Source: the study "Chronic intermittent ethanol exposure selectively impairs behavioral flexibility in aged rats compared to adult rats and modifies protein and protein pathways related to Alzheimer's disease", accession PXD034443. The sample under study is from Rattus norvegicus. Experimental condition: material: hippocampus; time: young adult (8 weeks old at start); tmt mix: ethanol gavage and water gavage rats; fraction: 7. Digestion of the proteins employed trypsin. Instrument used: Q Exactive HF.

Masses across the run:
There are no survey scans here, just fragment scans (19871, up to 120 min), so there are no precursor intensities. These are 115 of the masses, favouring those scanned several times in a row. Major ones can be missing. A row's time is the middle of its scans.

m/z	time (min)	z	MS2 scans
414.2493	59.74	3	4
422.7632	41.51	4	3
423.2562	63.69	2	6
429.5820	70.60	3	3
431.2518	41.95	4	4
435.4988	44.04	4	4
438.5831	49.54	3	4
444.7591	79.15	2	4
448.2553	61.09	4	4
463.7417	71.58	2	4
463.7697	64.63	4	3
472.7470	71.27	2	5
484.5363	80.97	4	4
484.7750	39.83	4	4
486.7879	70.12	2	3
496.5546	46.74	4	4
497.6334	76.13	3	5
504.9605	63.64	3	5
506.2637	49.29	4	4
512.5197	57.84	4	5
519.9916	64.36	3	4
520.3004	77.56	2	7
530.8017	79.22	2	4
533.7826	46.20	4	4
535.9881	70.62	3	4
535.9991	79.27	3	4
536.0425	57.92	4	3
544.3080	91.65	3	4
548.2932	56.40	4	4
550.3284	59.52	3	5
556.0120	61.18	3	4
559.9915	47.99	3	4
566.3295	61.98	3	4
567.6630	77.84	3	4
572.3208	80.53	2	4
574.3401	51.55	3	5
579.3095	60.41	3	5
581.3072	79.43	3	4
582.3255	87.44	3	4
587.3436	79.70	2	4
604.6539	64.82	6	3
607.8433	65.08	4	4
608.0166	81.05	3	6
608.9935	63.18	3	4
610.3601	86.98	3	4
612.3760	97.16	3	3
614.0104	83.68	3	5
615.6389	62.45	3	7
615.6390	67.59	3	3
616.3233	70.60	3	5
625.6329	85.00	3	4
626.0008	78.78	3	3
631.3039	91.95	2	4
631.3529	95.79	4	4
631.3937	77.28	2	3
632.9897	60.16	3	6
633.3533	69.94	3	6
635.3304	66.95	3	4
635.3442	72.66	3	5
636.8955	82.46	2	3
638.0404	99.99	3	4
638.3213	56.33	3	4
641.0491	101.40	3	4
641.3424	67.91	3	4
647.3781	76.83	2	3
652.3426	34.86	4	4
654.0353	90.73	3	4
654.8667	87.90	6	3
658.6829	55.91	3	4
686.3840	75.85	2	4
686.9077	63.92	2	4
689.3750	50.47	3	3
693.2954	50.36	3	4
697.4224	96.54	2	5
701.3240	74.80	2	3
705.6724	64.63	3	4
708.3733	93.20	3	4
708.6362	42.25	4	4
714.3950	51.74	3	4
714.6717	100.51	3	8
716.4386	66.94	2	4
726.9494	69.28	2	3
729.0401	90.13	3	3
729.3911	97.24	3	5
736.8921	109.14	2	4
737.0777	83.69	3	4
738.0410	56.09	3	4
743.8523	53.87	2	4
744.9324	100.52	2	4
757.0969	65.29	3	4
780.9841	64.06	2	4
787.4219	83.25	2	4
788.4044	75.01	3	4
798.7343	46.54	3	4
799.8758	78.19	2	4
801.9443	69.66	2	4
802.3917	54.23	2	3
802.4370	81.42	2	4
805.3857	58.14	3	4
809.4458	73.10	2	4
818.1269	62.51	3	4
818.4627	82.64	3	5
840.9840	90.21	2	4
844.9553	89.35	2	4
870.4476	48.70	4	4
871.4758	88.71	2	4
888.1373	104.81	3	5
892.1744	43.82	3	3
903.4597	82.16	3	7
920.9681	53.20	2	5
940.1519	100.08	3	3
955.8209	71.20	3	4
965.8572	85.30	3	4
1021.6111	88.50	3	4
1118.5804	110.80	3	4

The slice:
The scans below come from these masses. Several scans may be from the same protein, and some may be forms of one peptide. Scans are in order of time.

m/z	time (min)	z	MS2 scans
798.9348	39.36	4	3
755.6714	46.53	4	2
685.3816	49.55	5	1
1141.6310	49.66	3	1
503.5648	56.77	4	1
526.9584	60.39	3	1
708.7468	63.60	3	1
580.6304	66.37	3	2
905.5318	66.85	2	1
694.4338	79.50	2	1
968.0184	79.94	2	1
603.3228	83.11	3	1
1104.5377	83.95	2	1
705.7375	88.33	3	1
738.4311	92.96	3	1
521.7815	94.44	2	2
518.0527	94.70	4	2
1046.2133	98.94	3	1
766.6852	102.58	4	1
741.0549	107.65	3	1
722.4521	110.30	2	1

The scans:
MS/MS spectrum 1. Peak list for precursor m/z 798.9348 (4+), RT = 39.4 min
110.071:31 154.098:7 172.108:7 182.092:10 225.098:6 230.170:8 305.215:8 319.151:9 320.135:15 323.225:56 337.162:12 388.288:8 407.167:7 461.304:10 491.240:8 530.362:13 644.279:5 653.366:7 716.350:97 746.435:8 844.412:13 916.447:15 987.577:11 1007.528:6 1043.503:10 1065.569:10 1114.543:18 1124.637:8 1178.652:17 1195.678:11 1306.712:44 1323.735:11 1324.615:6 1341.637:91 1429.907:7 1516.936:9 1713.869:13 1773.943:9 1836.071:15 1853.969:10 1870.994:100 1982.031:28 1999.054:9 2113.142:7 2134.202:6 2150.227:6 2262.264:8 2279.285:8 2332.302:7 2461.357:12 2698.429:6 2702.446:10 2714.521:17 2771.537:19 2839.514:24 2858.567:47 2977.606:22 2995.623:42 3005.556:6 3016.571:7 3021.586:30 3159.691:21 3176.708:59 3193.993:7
Call: (tmtpro)-QAHSGPTVLQPK(tmtpro)PEAQAQPQMQGR (prob. 90%)
Source protein: Protein bassoon (Bsn, O88778)
Fragment ions: 110.071 [imm(H)], 305.215 [tag ion], 491.240 [y(4)], 653.366 [b(10)-H2O^2], 716.350 [y(6)], 844.412 [y(7)], 1043.503 [y(9)], 1065.569 [b(8)-NH3], 1114.543 [y(10)], 1178.652 [b(9)-NH3], 1195.678 [b(9)], 1306.712 [b(10)-NH3], 1323.735 [b(10)], 1836.071 [b(12)-NH3], 2150.227 [b(15)], 2332.302 [b(17)-NH3]

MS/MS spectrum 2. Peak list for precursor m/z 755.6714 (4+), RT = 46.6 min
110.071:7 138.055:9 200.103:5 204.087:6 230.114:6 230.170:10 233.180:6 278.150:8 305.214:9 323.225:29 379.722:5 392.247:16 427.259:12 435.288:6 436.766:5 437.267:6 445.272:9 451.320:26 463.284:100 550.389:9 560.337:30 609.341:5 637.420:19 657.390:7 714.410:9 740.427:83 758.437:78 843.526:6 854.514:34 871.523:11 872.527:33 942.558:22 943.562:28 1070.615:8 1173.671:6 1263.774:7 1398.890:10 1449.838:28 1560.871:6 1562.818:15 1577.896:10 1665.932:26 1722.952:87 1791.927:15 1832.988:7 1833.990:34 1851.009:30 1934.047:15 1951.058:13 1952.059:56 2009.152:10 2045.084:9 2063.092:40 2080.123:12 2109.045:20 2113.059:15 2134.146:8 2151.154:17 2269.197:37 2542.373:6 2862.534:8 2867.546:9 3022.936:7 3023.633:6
Call: unidentified

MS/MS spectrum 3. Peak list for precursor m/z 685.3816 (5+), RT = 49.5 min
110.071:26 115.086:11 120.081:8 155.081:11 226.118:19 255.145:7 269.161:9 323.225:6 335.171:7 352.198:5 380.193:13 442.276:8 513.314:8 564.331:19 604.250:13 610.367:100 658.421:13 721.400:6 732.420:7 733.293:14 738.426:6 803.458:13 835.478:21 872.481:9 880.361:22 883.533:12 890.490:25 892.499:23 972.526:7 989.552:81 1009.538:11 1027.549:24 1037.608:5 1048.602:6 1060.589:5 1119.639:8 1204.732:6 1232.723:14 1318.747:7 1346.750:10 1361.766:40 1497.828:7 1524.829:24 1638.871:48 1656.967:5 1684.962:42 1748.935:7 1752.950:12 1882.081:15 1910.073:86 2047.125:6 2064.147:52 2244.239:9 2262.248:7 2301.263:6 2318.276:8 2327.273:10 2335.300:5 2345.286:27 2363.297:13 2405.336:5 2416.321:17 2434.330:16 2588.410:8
Call: (tmtpro)-STAPAASHPAGK(tmtpro)PQPGPTTAPGPQPAGLPR (prob. 99%)
Source protein: Protein bassoon (Bsn, O88778)
Fragment ions: 110.071 [imm(H)], 155.081 [internal PG], 226.118 [internal PQ], 255.145 [y(2)-NH3], 380.193 [internal PQPG], 442.276 [y(4)], 513.314 [y(5)], 564.331 [b(3)], 610.367 [y(6)], 658.421 [internal K(tmtpro)PQ], 721.400 [y(7)-NH3], 732.420 [b(5)], 738.426 [y(7)], 803.458 [b(6)], 835.478 [y(8)], 872.481 [b(7)-H2O], 883.533 [internal PAGK(tmtpro)PQ], 890.490 [b(7)], 892.499 [y(9)], 972.526 [y(10)-NH3], 989.552 [y(10)], 1009.538 [b(8)-H2O], 1027.549 [b(8)], 1060.589 [y(11)], 1656.967 [a(12)], 1684.962 [b(12)], 1882.081 [a(14)], 1910.073 [b(14)], 2047.125 [b(16)-NH3], 2064.147 [b(16)], 2244.239 [b(18)-H2O], 2262.248 [b(18)], 2335.300 [a(19)], 2345.286 [b(19)-H2O], 2363.297 [b(19)], 2416.321 [b(20)-H2O], 2434.330 [b(20)], 2588.410 [b(22)]

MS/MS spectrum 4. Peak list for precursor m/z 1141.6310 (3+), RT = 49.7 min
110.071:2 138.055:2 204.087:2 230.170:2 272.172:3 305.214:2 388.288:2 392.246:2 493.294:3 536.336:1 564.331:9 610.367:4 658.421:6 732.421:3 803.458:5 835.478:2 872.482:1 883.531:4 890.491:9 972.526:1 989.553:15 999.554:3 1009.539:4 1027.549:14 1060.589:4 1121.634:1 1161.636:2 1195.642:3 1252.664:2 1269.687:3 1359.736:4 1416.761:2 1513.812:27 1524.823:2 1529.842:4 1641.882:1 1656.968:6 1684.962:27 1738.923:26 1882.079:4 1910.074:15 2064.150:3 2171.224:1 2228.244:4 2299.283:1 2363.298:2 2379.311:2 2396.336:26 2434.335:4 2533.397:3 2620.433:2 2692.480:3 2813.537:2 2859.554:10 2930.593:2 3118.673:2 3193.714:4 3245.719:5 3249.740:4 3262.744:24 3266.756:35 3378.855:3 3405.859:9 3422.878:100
Same neutral mass as scan 3, at another charge and at about the same time. The peaks in common include that scan's b(14), b(16), b(19), b(20), y(6), y(8), y(10) and y(11).
Call: (tmtpro)-STAPAASHPAGK(tmtpro)PQPGPTTAPGPQPAGLPR (prob. 99%)
Source protein: Protein bassoon (Bsn, O88778)
Fragment ions: 110.071 [imm(H)], 272.172 [y(2)], 305.214 [tag ion], 392.246 [b(1)], 493.294 [b(2)], 536.336 [a(3)], 564.331 [b(3)], 610.367 [y(6)], 658.421 [internal K(tmtpro)PQ], 732.421 [b(5)], 803.458 [b(6)], 835.478 [y(8)], 872.482 [b(7)-H2O], 883.531 [internal PAGK(tmtpro)PQ], 890.491 [b(7)], 972.526 [y(10)-NH3], 989.553 [y(10)], 999.554 [a(8)], 1009.539 [b(8)-H2O], 1027.549 [b(8)], 1060.589 [y(11)], 1161.636 [y(12)], 1195.642 [b(10)], 1252.664 [b(11)], 1359.736 [y(14)], 1416.761 [y(15)], 1513.812 [y(16)], 1641.882 [y(17)], 1656.968 [a(12)], 1684.962 [b(12)], 1738.923 [y(18)], 1882.079 [a(14)], 1910.074 [b(14)], 2064.150 [b(16)], 2171.224 [y(19)], 2228.244 [y(20)], 2299.283 [y(21)], 2363.298 [b(19)], 2379.311 [y(22)-NH3], 2396.336 [y(22)], 2434.335 [b(20)], 2533.397 [y(23)], 2620.433 [y(24)], 2813.537 [b(24)], 2859.554 [y(27)], 2930.593 [y(28)], 3422.878 [precursor]

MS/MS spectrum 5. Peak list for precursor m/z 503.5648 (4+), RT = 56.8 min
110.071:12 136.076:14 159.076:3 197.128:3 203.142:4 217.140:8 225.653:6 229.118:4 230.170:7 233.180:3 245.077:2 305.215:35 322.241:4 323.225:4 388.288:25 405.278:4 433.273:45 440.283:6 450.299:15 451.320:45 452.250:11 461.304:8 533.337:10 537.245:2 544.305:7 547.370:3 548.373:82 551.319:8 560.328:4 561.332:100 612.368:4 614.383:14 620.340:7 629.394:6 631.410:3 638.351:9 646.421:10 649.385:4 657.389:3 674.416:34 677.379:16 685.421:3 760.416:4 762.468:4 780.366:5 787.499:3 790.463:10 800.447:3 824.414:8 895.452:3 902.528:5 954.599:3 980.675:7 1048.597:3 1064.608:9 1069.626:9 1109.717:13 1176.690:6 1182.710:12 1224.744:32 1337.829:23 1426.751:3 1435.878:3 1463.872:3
Call: (tmtpro)-QQILDEK(tmtpro)PK(tmtpro) (prob. 99%)
Source protein: 1-phosphatidylinositol 4,5-bisphosphate phosphodiesterase beta-1 (Plcb1, P10687)
Fragment ions: 229.118 [internal LD], 245.077 [internal DE], 305.215 [tag ion], 405.278 [a(1)], 433.273 [b(1)], 451.320 [y(1)], 533.337 [a(2)], 544.305 [b(2)-NH3], 548.373 [y(2)], 561.332 [b(2)], 646.421 [a(3)], 657.389 [b(3)-NH3], 674.416 [b(3)], 677.379 [internal DEK(tmtpro)], 787.499 [b(4)], 790.463 [internal LDEK(tmtpro)], 902.528 [b(5)], 980.675 [y(3)], 1109.717 [y(4)], 1224.744 [y(5)], 1337.829 [y(6)], 1435.878 [a(7)], 1463.872 [b(7)]

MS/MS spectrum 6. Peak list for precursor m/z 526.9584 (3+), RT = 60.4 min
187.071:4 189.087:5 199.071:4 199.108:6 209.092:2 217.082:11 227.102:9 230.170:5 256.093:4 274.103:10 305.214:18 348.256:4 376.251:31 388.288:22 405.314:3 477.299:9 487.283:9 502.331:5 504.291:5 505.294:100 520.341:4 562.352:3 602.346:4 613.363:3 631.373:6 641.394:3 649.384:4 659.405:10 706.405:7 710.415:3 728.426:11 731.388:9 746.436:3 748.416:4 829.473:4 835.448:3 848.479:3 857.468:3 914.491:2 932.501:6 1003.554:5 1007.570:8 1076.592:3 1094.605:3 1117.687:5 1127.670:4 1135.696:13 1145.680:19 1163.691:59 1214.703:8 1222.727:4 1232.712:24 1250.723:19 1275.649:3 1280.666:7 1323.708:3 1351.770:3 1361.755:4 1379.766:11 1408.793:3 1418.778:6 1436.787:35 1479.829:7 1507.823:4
Call: none found

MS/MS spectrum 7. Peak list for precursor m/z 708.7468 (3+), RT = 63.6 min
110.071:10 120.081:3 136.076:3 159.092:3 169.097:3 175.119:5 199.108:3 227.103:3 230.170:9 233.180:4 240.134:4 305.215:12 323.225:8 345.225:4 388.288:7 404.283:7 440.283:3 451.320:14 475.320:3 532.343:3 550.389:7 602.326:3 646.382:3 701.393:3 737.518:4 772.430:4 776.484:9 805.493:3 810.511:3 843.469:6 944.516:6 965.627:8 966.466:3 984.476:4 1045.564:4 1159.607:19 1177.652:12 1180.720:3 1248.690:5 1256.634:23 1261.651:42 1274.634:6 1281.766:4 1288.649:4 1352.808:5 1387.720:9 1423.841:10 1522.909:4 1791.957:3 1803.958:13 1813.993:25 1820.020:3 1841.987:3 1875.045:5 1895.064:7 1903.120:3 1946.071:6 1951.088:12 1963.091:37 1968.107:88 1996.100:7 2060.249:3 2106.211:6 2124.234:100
Call: (tmtpro)-K(tmtpro)LDNTTAAVQELGR (prob. 99%)
Source protein: Early endosome antigen 1 (Eea1, A0A8I6AIN6)
Fragment ions: 175.119 [y(1)], 305.215 [tag ion], 345.225 [y(3)], 602.326 [y(5)], 701.393 [y(6)], 737.518 [b(1)], 772.430 [y(7)], 843.469 [y(8)], 944.516 [y(9)], 965.627 [b(3)], 1045.564 [y(10)], 1159.607 [y(11)], 1180.720 [b(5)], 1256.634 [y(12)-H2O], 1274.634 [y(12)], 1281.766 [b(6)], 1352.808 [b(7)], 1387.720 [y(13)], 1423.841 [b(8)], 1522.909 [b(9)], 2124.234 [precursor]

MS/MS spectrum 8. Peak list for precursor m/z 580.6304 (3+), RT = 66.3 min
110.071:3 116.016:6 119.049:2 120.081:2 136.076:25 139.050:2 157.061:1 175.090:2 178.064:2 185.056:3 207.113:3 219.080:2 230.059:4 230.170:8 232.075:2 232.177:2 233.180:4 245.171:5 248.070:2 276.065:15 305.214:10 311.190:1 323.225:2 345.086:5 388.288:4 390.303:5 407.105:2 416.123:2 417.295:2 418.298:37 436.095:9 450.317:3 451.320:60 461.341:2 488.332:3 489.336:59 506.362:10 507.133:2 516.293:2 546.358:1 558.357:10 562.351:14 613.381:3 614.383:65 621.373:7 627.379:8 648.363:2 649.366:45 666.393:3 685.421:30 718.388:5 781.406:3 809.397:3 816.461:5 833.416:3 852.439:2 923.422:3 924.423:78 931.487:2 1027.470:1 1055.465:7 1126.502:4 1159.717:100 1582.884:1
Call: (tmtpro)-LAC(cam)C(cam)DMAYK(tmtpro) (prob. 99%)
Source protein: Protein bassoon (Bsn, O88778)
Fragment ions: 136.076 [imm(Y)], 232.075 [internal AC(cam)], 248.070 [internal C(cam)D-CO], 276.065 [internal C(cam)D], 305.214 [tag ion], 390.303 [a(1)], 407.105 [internal C(cam)DM], 418.298 [b(1)], 436.095 [internal C(cam)C(cam)D], 451.320 [y(1)], 461.341 [a(2)], 489.336 [b(2)], 507.133 [internal AC(cam)C(cam)D], 614.383 [y(2)], 621.373 [a(3)], 649.366 [b(3)], 685.421 [y(3)], 781.406 [a(4)], 809.397 [b(4)], 816.461 [y(4)], 924.423 [b(5)], 931.487 [y(5)], 1027.470 [a(6)], 1055.465 [b(6)], 1126.502 [b(7)]

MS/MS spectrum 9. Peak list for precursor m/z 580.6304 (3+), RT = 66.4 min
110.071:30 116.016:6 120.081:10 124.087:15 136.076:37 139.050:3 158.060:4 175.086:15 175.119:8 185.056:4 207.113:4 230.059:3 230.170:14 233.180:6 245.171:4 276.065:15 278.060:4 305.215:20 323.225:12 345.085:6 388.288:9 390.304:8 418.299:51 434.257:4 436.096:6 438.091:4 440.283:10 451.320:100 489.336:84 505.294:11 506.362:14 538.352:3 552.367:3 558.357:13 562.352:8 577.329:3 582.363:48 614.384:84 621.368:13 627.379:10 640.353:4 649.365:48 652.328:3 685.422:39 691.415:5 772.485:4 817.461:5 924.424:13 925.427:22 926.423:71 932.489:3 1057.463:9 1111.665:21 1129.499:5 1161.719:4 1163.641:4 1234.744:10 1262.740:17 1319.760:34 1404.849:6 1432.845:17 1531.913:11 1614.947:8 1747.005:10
Same precursor as scan 8 and at about the same time. The peaks in common include that scan's b(1), b(2), b(3), b(5), y(1), y(2) and y(3).
Call: (tmtpro)-LAC(cam)C(cam)DMAYK(tmtpro) (prob. 99%)
Source protein: Protein bassoon (Bsn, O88778)
Fragment ions: 136.076 [imm(Y)], 276.065 [internal C(cam)D], 305.215 [tag ion], 390.304 [a(1)], 418.299 [b(1)], 436.096 [internal C(cam)C(cam)D], 451.320 [y(1)], 489.336 [b(2)], 614.384 [y(2)], 621.368 [a(3)], 649.365 [b(3)], 685.422 [y(3)], 924.424 [b(5)]

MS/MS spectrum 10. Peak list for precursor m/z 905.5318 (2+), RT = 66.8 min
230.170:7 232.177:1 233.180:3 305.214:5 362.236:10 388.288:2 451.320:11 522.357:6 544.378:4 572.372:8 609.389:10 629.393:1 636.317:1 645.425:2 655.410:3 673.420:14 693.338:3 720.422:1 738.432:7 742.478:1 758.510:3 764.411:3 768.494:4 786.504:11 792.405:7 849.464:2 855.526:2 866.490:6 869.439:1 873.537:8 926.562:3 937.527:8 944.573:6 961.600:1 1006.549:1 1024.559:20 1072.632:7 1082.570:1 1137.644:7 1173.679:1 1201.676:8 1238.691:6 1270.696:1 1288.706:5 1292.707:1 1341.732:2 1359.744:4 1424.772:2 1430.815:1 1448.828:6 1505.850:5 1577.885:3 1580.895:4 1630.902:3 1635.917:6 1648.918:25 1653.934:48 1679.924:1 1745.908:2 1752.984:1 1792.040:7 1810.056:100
Call: (tmtpro)-GPLTISAQESAK(tmtpro) (prob. 99%)
Source protein: Intersectin-1 (Itsn1, Q9WVE9)
Fragment ions: 305.214 [tag ion], 362.236 [b(1)], 451.320 [y(1)], 522.357 [y(2)], 544.378 [a(3)], 572.372 [b(3)], 609.389 [y(3)], 645.425 [a(4)], 655.410 [b(4)-H2O], 673.420 [b(4)], 720.422 [y(4)-H2O], 738.432 [y(4)], 758.510 [a(5)], 768.494 [b(5)-H2O], 786.504 [b(5)], 849.464 [y(5)-NH3], 855.526 [b(6)-H2O], 866.490 [y(5)], 873.537 [b(6)], 926.562 [b(7)-H2O], 937.527 [y(6)], 944.573 [b(7)], 1006.549 [y(7)-H2O], 1024.559 [y(7)], 1072.632 [b(8)], 1137.644 [y(8)], 1173.679 [a(9)], 1201.676 [b(9)], 1238.691 [y(9)], 1270.696 [b(10)-H2O], 1288.706 [b(10)], 1341.732 [b(11)-H2O], 1359.744 [b(11)], 1430.815 [y(11)-H2O], 1448.828 [y(11)], 1810.056 [precursor]

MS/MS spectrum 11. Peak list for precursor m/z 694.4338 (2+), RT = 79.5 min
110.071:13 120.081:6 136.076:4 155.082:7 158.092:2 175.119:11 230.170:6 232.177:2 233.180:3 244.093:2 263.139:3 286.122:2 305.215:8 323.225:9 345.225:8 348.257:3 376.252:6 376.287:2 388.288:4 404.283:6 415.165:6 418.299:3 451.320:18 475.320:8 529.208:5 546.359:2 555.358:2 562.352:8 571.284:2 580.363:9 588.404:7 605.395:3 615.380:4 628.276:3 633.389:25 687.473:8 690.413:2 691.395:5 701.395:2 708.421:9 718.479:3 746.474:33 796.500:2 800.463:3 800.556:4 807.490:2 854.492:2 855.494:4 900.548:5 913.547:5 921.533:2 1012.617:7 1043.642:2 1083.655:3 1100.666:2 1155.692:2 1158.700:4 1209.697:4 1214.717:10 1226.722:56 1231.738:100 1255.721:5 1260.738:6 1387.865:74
Call: (tmtpro)-AVIVLNEGIR (prob. 90%)
Source protein: Carboxypeptidase D (Cpd, Q9JHW1)
Fragment ions: 158.092 [y(1)-NH3], 175.119 [y(1)], 305.215 [tag ion], 345.225 [y(3)], 348.257 [a(1)], 376.252 [b(1)], 475.320 [b(2)], 571.284 [y(5)-NH3], 588.404 [b(3)], 687.473 [b(4)], 701.395 [y(6)], 800.463 [y(7)], 800.556 [b(5)], 913.547 [y(8)], 1012.617 [y(9)], 1043.642 [b(7)], 1100.666 [b(8)], 1387.865 [precursor]

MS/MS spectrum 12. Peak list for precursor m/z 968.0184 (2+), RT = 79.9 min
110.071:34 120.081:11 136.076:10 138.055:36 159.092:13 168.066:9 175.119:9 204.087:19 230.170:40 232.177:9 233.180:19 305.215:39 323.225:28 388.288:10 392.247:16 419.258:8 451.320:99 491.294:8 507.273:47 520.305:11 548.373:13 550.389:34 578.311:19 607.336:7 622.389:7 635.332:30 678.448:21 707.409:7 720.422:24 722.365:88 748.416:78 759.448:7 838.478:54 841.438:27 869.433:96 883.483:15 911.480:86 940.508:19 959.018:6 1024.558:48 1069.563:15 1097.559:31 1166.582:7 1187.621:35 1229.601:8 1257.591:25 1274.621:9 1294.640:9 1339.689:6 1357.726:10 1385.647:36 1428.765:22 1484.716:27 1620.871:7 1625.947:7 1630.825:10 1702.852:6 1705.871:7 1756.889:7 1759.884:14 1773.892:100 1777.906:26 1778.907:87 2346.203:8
Call: (tmtpro)-SDAGLYWC(cam)QVK(tmtpro) (prob. 99%)
Source protein: Tyrosine-protein kinase receptor TYRO3 (Tyro3, P55146)
Fragment ions: 136.076 [imm(Y)], 159.092 [imm(W)], 305.215 [tag ion], 392.247 [b(1)], 451.320 [y(1)], 507.273 [b(2)], 550.389 [y(2)], 578.311 [b(3)], 607.336 [a(4)], 635.332 [b(4)], 678.448 [y(3)], 720.422 [a(5)], 748.416 [b(5)], 838.478 [y(4)], 883.483 [a(6)], 911.480 [b(6)], 959.018 [precursor-H2O^2], 1024.558 [y(5)], 1069.563 [a(7)], 1097.559 [b(7)], 1187.621 [y(6)], 1229.601 [a(8)], 1257.591 [b(8)], 1357.726 [y(8)], 1385.647 [b(9)], 1428.765 [y(9)], 1484.716 [b(10)]

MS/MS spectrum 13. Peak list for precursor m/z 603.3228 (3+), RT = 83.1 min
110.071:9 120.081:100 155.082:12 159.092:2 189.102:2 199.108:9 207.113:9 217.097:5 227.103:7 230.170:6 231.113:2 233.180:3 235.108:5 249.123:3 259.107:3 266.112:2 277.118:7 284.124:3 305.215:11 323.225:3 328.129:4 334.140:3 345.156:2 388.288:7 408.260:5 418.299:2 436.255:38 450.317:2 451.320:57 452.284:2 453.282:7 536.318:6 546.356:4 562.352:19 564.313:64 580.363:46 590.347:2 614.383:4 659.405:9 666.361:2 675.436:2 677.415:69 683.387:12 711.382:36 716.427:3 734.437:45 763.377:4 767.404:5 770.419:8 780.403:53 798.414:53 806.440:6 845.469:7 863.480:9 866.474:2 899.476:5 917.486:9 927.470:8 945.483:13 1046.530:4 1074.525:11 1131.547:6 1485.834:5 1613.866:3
Call: (tmtpro)-MQFSFEGPEK(tmtpro) (prob. 99%)
Source protein: IQ motif and SEC7 domain-containing protein 1 (Iqsec1, A0A0G2JUG7)
Fragment ions: 120.081 [imm(F)], 155.082 [internal GP], 199.108 [internal PE-CO], 207.113 [internal FS-CO], 217.097 [internal FS-H2O], 227.103 [internal PE], 235.108 [internal FS], 249.123 [internal FE-CO], 259.107 [internal FE-H2O], 266.112 [internal EGP-H2O], 277.118 [internal FE], 284.124 [internal EGP], 305.215 [tag ion], 334.140 [internal FEG], 408.260 [a(1)], 436.255 [b(1)], 451.320 [y(1)], 536.318 [a(2)], 562.352 [y(2)-H2O], 564.313 [b(2)], 580.363 [y(2)], 659.405 [y(3)-H2O], 677.415 [y(3)], 683.387 [a(3)], 711.382 [b(3)], 716.427 [y(4)-H2O], 734.437 [y(4)], 770.419 [a(4)], 780.403 [b(4)-H2O], 798.414 [b(4)], 845.469 [y(5)-H2O], 863.480 [y(5)], 917.486 [a(5)], 927.470 [b(5)-H2O], 945.483 [b(5)], 1046.530 [a(6)], 1074.525 [b(6)], 1131.547 [b(7)]

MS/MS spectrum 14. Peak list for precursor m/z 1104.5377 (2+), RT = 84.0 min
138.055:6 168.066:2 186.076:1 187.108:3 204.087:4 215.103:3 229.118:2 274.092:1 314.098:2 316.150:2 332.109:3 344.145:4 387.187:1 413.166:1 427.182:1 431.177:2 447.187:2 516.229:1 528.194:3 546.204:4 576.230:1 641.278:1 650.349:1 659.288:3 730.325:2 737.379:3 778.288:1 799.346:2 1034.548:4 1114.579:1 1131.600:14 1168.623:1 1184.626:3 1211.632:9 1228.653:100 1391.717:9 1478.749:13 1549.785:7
Call: DVESDLASYPPPTVSSSLTSR (prob. 99%)
Source protein: Protein bassoon (Bsn, O88778)
Fragment ions: 187.108 [a(2)], 215.103 [b(2)], 229.118 [internal VE], 314.098 [internal ESD-H2O], 316.150 [a(3)], 332.109 [internal ESD], 344.145 [b(3)], 387.187 [internal SDLA], 413.166 [b(4)-H2O], 431.177 [b(4)], 528.194 [b(5)-H2O], 546.204 [b(5)], 641.278 [b(6)-H2O], 650.349 [y(6)], 659.288 [b(6)], 730.325 [b(7)], 737.379 [y(7)], 799.346 [b(8)-H2O], 1034.548 [y(10)], 1114.579 [y(11)-NH3], 1131.600 [y(11)], 1211.632 [y(12)-NH3], 1228.653 [y(12)], 1391.717 [y(13)], 1478.749 [y(14)], 1549.785 [y(15)]

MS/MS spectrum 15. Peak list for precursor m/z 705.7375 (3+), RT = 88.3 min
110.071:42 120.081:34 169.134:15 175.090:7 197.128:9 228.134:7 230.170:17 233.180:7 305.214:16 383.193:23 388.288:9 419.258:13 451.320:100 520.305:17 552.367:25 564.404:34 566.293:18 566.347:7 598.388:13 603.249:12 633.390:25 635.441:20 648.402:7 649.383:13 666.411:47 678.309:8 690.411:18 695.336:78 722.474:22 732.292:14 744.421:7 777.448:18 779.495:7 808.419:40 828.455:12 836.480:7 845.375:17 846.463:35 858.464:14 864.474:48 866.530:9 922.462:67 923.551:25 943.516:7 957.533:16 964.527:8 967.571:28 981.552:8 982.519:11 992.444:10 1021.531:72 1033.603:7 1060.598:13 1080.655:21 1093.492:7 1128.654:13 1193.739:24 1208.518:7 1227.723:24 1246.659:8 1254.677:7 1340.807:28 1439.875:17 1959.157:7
Call: (tmtpro)-NTIGSSPVADFSAIK(tmtpro) (prob. 99%)
Source protein: Epidermal growth factor receptor pathway substrate 15 (Eps15, A0A8I5YC99)
Fragment ions: 120.081 [imm(F)], 305.214 [tag ion], 383.193 [internal PVAD], 419.258 [b(1)], 451.320 [y(1)], 520.305 [b(2)], 564.404 [y(2)], 633.390 [b(3)], 635.441 [y(3)], 690.411 [b(4)], 722.474 [y(4)], 777.448 [b(5)], 836.480 [a(6)], 846.463 [b(6)-H2O], 864.474 [b(6)], 943.516 [b(7)-H2O], 1060.598 [b(8)], 1246.659 [b(10)]

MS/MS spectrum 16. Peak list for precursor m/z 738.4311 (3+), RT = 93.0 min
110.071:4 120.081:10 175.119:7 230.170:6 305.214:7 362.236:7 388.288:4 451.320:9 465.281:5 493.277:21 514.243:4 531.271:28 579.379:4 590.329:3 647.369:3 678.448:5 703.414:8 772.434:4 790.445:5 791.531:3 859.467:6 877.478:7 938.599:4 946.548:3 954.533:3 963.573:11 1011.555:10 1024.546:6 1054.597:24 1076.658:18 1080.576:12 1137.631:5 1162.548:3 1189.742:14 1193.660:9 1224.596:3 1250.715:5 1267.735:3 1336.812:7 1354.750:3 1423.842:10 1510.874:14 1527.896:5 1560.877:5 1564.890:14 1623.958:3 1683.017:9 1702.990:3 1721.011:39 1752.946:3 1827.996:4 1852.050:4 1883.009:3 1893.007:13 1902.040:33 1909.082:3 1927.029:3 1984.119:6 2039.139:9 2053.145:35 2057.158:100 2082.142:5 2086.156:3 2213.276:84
Call: (tmtpro)-GMPLSSFILK(tmtpro)PMQR (prob. 60%) or (tmtpro)-GMPLSSFLLK(tmtpro)PMQR (prob. 40%)
Source protein: Intersectin-1 (Itsn1, Q9WVE9)
Fragment ions (top candidate): 120.081 [imm(F)], 175.119 [y(1)], 305.214 [tag ion], 362.236 [b(1)], 465.281 [a(2)], 493.277 [b(2)], 514.243 [y(4)-NH3], 531.271 [y(4)], 590.329 [b(3)], 703.414 [b(4)], 772.434 [b(5)-H2O], 790.445 [b(5)], 859.467 [b(6)-H2O], 877.478 [b(6)], 946.548 [y(5)-NH3], 963.573 [y(5)], 1024.546 [b(7)], 1076.658 [y(6)], 1137.631 [b(8)], 1189.742 [y(7)], 1250.715 [b(9)], 1336.812 [y(8)], 1423.842 [y(9)], 1510.874 [y(10)], 1623.958 [y(11)], 1683.017 [b(10)], 1702.990 [y(12)-H2O], 1721.011 [y(12)], 1852.050 [y(13)], 2213.276 [precursor]

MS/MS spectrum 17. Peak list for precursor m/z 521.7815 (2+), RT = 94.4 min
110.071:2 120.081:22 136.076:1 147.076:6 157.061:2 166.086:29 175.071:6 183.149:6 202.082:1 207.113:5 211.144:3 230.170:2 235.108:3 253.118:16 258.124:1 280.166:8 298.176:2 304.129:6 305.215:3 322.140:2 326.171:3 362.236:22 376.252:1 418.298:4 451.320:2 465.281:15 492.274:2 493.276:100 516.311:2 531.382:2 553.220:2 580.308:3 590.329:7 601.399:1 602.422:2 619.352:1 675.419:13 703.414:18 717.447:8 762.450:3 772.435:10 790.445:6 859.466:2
Call: (tmtpro)-GMPLSSF (prob. 99%)
Source protein: Intersectin-1 (Itsn1, Q9WVE9)
Fragment ions: 120.081 [imm(F)], 147.076 [internal SS-CO], 157.061 [internal SS-H2O], 166.086 [y(1)], 175.071 [internal SS], 183.149 [internal PL-CO], 211.144 [internal PL], 235.108 [y(2)-H2O], 253.118 [y(2)], 280.166 [internal PLS-H2O], 298.176 [internal PLS], 305.215 [tag ion], 322.140 [y(3)-H2O], 362.236 [b(1)], 465.281 [a(2)], 493.276 [b(2)], 590.329 [b(3)], 675.419 [a(4)], 703.414 [b(4)], 762.450 [a(5)], 772.435 [b(5)-H2O], 790.445 [b(5)], 859.466 [b(6)-H2O]

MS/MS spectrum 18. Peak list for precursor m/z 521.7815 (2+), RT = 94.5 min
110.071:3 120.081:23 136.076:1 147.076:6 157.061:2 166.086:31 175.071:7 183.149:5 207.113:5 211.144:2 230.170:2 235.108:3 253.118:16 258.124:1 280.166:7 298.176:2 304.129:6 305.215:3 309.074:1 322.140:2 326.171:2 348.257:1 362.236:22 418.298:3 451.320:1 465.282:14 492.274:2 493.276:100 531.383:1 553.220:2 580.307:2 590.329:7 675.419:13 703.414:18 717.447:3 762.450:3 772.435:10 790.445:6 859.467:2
The same precursor as scan 17 and at about the same time. Recurring here: scan 17's b(1), b(2), b(3), b(4), b(5), y(1) and y(2).
Call: (tmtpro)-GMPLSSF (prob. 99%)
Source protein: Intersectin-1 (Itsn1, Q9WVE9)
Fragment ions: 120.081 [imm(F)], 147.076 [internal SS-CO], 157.061 [internal SS-H2O], 166.086 [y(1)], 175.071 [internal SS], 183.149 [internal PL-CO], 211.144 [internal PL], 235.108 [y(2)-H2O], 253.118 [y(2)], 280.166 [internal PLS-H2O], 298.176 [internal PLS], 305.215 [tag ion], 322.140 [y(3)-H2O], 362.236 [b(1)], 465.282 [a(2)], 493.276 [b(2)], 590.329 [b(3)], 675.419 [a(4)], 703.414 [b(4)], 762.450 [a(5)], 772.435 [b(5)-H2O], 790.445 [b(5)], 859.467 [b(6)-H2O]

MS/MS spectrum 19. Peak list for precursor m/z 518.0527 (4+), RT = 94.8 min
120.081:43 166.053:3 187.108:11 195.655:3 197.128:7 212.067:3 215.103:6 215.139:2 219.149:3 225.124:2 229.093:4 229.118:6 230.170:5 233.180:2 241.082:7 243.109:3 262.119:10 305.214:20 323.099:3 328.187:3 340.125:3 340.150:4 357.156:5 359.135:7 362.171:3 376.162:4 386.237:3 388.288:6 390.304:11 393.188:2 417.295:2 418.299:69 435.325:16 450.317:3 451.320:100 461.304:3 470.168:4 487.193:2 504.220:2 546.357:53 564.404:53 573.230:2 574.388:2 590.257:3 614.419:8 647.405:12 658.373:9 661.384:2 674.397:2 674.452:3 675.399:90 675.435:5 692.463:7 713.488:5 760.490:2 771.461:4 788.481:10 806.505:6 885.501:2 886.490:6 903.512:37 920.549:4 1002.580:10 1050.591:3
Call: (tmtpro)-LQEIDVFNNQLK(tmtpro) (prob. 99%)
Source protein: Intersectin-1 (Itsn1, Q9WVE9)
Fragment ions: 120.081 [imm(F)], 187.108 [internal DV-CO], 215.103 [internal DV], 229.093 [internal NN], 229.118 [internal ID], 243.109 [internal NQ], 262.119 [internal FN], 305.214 [tag ion], 328.187 [internal IDV], 362.171 [internal DVF], 376.162 [internal FNN], 390.304 [a(1)], 418.299 [b(1)], 451.320 [y(1)], 504.220 [internal FNNQ], 546.357 [b(2)], 564.404 [y(2)], 647.405 [a(3)], 658.373 [b(3)-NH3], 674.452 [y(3)-H2O], 675.399 [b(3)], 675.435 [y(3)-NH3], 692.463 [y(3)], 760.490 [a(4)], 771.461 [b(4)-NH3], 788.481 [b(4)], 806.505 [y(4)], 885.501 [b(5)-H2O], 886.490 [b(5)-NH3], 903.512 [b(5)], 920.549 [y(5)], 1002.580 [b(6)], 1050.591 [y(6)-NH3]

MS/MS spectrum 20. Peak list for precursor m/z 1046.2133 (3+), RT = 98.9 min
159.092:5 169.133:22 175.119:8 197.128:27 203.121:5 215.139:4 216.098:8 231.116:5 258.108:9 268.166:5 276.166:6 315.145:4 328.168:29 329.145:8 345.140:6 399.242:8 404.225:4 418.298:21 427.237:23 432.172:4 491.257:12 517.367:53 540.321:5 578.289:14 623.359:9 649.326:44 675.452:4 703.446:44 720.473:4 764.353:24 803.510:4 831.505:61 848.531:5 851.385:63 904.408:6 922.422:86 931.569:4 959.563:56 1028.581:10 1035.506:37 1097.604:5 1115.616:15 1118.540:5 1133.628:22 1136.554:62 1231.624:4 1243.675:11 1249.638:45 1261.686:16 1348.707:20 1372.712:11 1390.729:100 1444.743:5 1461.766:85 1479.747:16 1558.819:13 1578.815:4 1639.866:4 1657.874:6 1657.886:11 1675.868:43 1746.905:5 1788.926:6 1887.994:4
Call: (tmtpro)-LVWQQSSQEAPVMVITLASDASSQTR (prob. 99%)
Source protein: Protein bassoon (Bsn, O88778)
Fragment ions: 159.092 [imm(W)], 169.133 [internal PV-CO], 175.119 [y(1)], 197.128 [internal PV], 203.121 [internal VM-CO], 215.139 [internal IT], 216.098 [internal QS], 231.116 [internal VM], 258.108 [internal QE], 268.166 [internal APV], 276.166 [y(2)], 315.145 [internal WQ], 328.168 [internal PVM], 329.145 [internal QEA], 345.140 [internal SQE], 404.225 [y(3)], 418.298 [b(1)], 427.237 [internal PVMV], 432.172 [internal SSQE], 491.257 [y(4)], 517.367 [b(2)], 540.321 [internal PVMVI], 578.289 [y(5)], 649.326 [y(6)], 675.452 [a(3)], 703.446 [b(3)], 764.353 [y(7)], 803.510 [a(4)], 831.505 [b(4)], 851.385 [y(8)], 904.408 [y(9)-H2O], 922.422 [y(9)], 931.569 [a(5)], 959.563 [b(5)], 1028.581 [b(6)-H2O], 1035.506 [y(10)], 1115.616 [b(7)-H2O], 1118.540 [y(11)-H2O], 1133.628 [b(7)], 1136.554 [y(11)], 1231.624 [y(12)-H2O], 1243.675 [b(8)-H2O], 1249.638 [y(12)], 1261.686 [b(8)], 1348.707 [y(13)], 1372.712 [b(9)-H2O], 1390.729 [b(9)], 1444.743 [b(10)-NH3], 1461.766 [b(10)], 1479.747 [y(14)], 1558.819 [b(11)], 1578.815 [y(15)], 1639.866 [b(12)-H2O], 1657.886 [b(12)], 1675.868 [y(16)], 1746.905 [y(17)], 1788.926 [b(13)], 1887.994 [b(14)]

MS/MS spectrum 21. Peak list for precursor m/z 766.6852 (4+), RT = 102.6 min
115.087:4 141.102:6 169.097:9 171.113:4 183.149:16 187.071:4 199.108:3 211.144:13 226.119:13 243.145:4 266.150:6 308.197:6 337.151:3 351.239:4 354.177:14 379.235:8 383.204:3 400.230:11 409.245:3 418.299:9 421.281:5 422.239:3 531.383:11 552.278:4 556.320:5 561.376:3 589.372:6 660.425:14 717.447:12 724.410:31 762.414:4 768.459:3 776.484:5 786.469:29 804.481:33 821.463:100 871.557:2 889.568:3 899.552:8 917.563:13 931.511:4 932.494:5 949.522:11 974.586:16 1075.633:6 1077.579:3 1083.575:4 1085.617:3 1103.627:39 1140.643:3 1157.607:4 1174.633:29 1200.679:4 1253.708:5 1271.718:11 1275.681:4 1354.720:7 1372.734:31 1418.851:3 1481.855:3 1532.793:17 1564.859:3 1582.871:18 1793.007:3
Call: (tmtpro)-LLEGSLGEPAPLPLPTPQQPPAGVPQR (prob. 99%)
Source protein: a variant or close relative of Protein bassoon (Bsn, O88778)
Fragment ions: 141.102 [internal PA-CO], 169.097 [internal PA], 171.113 [internal LG], 183.149 [internal PL-CO], 187.071 [internal EG], 199.108 [internal PT], 211.144 [internal PL], 226.119 [internal PQ], 266.150 [internal PAP], 308.197 [internal PLP], 354.177 [internal PQQ], 379.235 [internal PAPL], 383.204 [y(3)-NH3], 400.230 [y(3)], 409.245 [internal PLPT], 418.299 [b(1)], 421.281 [internal PLPL], 422.239 [internal PPAGV], 531.383 [b(2)], 552.278 [internal PTPQQ], 556.320 [y(5)], 589.372 [internal PAPLPL], 660.425 [b(3)], 717.447 [b(4)], 724.410 [y(7)], 776.484 [a(5)], 786.469 [b(5)-H2O], 804.481 [b(5)], 821.463 [y(8)], 889.568 [a(6)], 899.552 [b(6)-H2O], 917.563 [b(6)], 932.494 [y(9)-NH3], 949.522 [y(9)], 974.586 [b(7)], 1075.633 [a(8)], 1077.579 [y(10)], 1085.617 [b(8)-H2O], 1103.627 [b(8)], 1157.607 [y(11)-NH3], 1174.633 [y(11)], 1200.679 [b(9)], 1253.708 [b(10)-H2O], 1271.718 [b(10)], 1275.681 [y(12)], 1354.720 [y(13)-H2O], 1372.734 [y(13)], 1481.855 [b(12)], 1564.859 [y(15)-H2O], 1582.871 [y(15)], 1793.007 [y(17)]

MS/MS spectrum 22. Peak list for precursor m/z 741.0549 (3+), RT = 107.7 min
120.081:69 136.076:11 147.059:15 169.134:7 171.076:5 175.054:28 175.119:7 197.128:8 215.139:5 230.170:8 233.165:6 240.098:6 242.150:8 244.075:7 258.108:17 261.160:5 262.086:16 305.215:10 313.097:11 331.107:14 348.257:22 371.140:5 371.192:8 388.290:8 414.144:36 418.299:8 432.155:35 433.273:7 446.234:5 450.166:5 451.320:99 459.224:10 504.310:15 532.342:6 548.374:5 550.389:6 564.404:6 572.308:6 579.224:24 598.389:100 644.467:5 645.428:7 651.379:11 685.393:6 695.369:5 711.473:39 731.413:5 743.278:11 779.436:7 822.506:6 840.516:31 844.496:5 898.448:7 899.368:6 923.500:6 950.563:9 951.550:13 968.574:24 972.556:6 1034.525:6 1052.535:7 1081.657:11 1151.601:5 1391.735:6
Call: no confident match

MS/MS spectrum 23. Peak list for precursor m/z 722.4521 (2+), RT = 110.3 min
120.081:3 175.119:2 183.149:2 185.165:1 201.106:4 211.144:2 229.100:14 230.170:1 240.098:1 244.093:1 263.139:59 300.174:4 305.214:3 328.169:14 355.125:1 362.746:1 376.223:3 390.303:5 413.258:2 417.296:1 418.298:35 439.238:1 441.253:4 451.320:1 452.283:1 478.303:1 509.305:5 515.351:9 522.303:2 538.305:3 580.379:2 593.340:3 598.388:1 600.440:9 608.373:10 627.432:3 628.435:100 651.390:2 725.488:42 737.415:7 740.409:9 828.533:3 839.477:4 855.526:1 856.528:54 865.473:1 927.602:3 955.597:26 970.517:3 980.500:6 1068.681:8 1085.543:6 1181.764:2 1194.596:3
Call: (tmtpro)-LPIPMVILPF (prob. 99%)
Source protein: Tyrosine-protein kinase receptor TYRO3 (Tyro3, P55146)
Fragment ions: 120.081 [imm(F)], 183.149 [internal PI-CO], 201.106 [internal PM-CO], 211.144 [internal PI], 229.100 [internal PM], 263.139 [y(2)], 305.214 [tag ion], 328.169 [internal PMV], 376.223 [y(3)], 390.303 [a(1)], 418.298 [b(1)], 439.238 [internal PIPM], 441.253 [internal IPMV], 515.351 [b(2)], 538.305 [internal PIPMV], 600.440 [a(3)], 628.435 [b(3)], 651.390 [internal PIPMVI], 725.488 [b(4)], 828.533 [a(5)], 856.528 [b(5)], 927.602 [a(6)], 955.597 [b(6)], 1068.681 [b(7)], 1181.764 [b(8)]

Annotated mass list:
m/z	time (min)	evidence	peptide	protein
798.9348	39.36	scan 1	(tmtpro)-QAHSGPTVLQPK(tmtpro)PEAQAQPQMQGR	Bsn
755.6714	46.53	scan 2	unknown	-
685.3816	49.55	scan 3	(tmtpro)-STAPAASHPAGK(tmtpro)PQPGPTTAPGPQPAGLPR	Bsn
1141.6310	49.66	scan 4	(tmtpro)-STAPAASHPAGK(tmtpro)PQPGPTTAPGPQPAGLPR	Bsn
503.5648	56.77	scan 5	(tmtpro)-QQILDEK(tmtpro)PK(tmtpro)	Plcb1
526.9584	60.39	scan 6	unknown	-
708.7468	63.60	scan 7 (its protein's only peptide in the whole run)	(tmtpro)-K(tmtpro)LDNTTAAVQELGR	Eea1 (rests on one peptide)
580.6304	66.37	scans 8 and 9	(tmtpro)-LAC(cam)C(cam)DMAYK(tmtpro)	Bsn
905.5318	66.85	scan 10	(tmtpro)-GPLTISAQESAK(tmtpro)	Itsn1
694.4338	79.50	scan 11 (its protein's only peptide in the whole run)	(tmtpro)-AVIVLNEGIR	Cpd (rests on one peptide)
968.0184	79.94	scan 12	(tmtpro)-SDAGLYWC(cam)QVK(tmtpro)	Tyro3
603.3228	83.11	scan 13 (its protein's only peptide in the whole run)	(tmtpro)-MQFSFEGPEK(tmtpro)	Iqsec1 (rests on one peptide)
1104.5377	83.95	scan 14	DVESDLASYPPPTVSSSLTSR	Bsn
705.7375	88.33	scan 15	(tmtpro)-NTIGSSPVADFSAIK(tmtpro)	Eps15
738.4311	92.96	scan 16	(tmtpro)-GMPLSSFILK(tmtpro)PMQR (I or L uncertain)	Itsn1
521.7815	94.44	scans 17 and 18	(tmtpro)-GMPLSSF	Itsn1
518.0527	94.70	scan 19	(tmtpro)-LQEIDVFNNQLK(tmtpro)	Itsn1
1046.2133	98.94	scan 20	(tmtpro)-LVWQQSSQEAPVMVITLASDASSQTR	Bsn
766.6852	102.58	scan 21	(tmtpro)-LLEGSLGEPAPLPLPTPQQPPAGVPQR	a variant or close relative of Bsn
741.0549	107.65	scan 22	unknown	-
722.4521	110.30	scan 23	(tmtpro)-LPIPMVILPF	Tyro3

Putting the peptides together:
- Scans 1, 3, 4, 8, 9, 14, 20 and 21: 6 peptides of Protein bassoon (Bsn, O88778) or of its close relatives.
- Scans 10, 16, 17, 18 and 19: 4 peptides of Intersectin-1 (Itsn1, Q9WVE9). These scans cover residues 596-607, 727-738 and 1360-1373 of its 1713 residues.
- Scans 12 and 23: 2 peptides of Tyrosine-protein kinase receptor TYRO3 (Tyro3, P55146). These scans cover residues 100-110 and 586-595 of its 880 residues.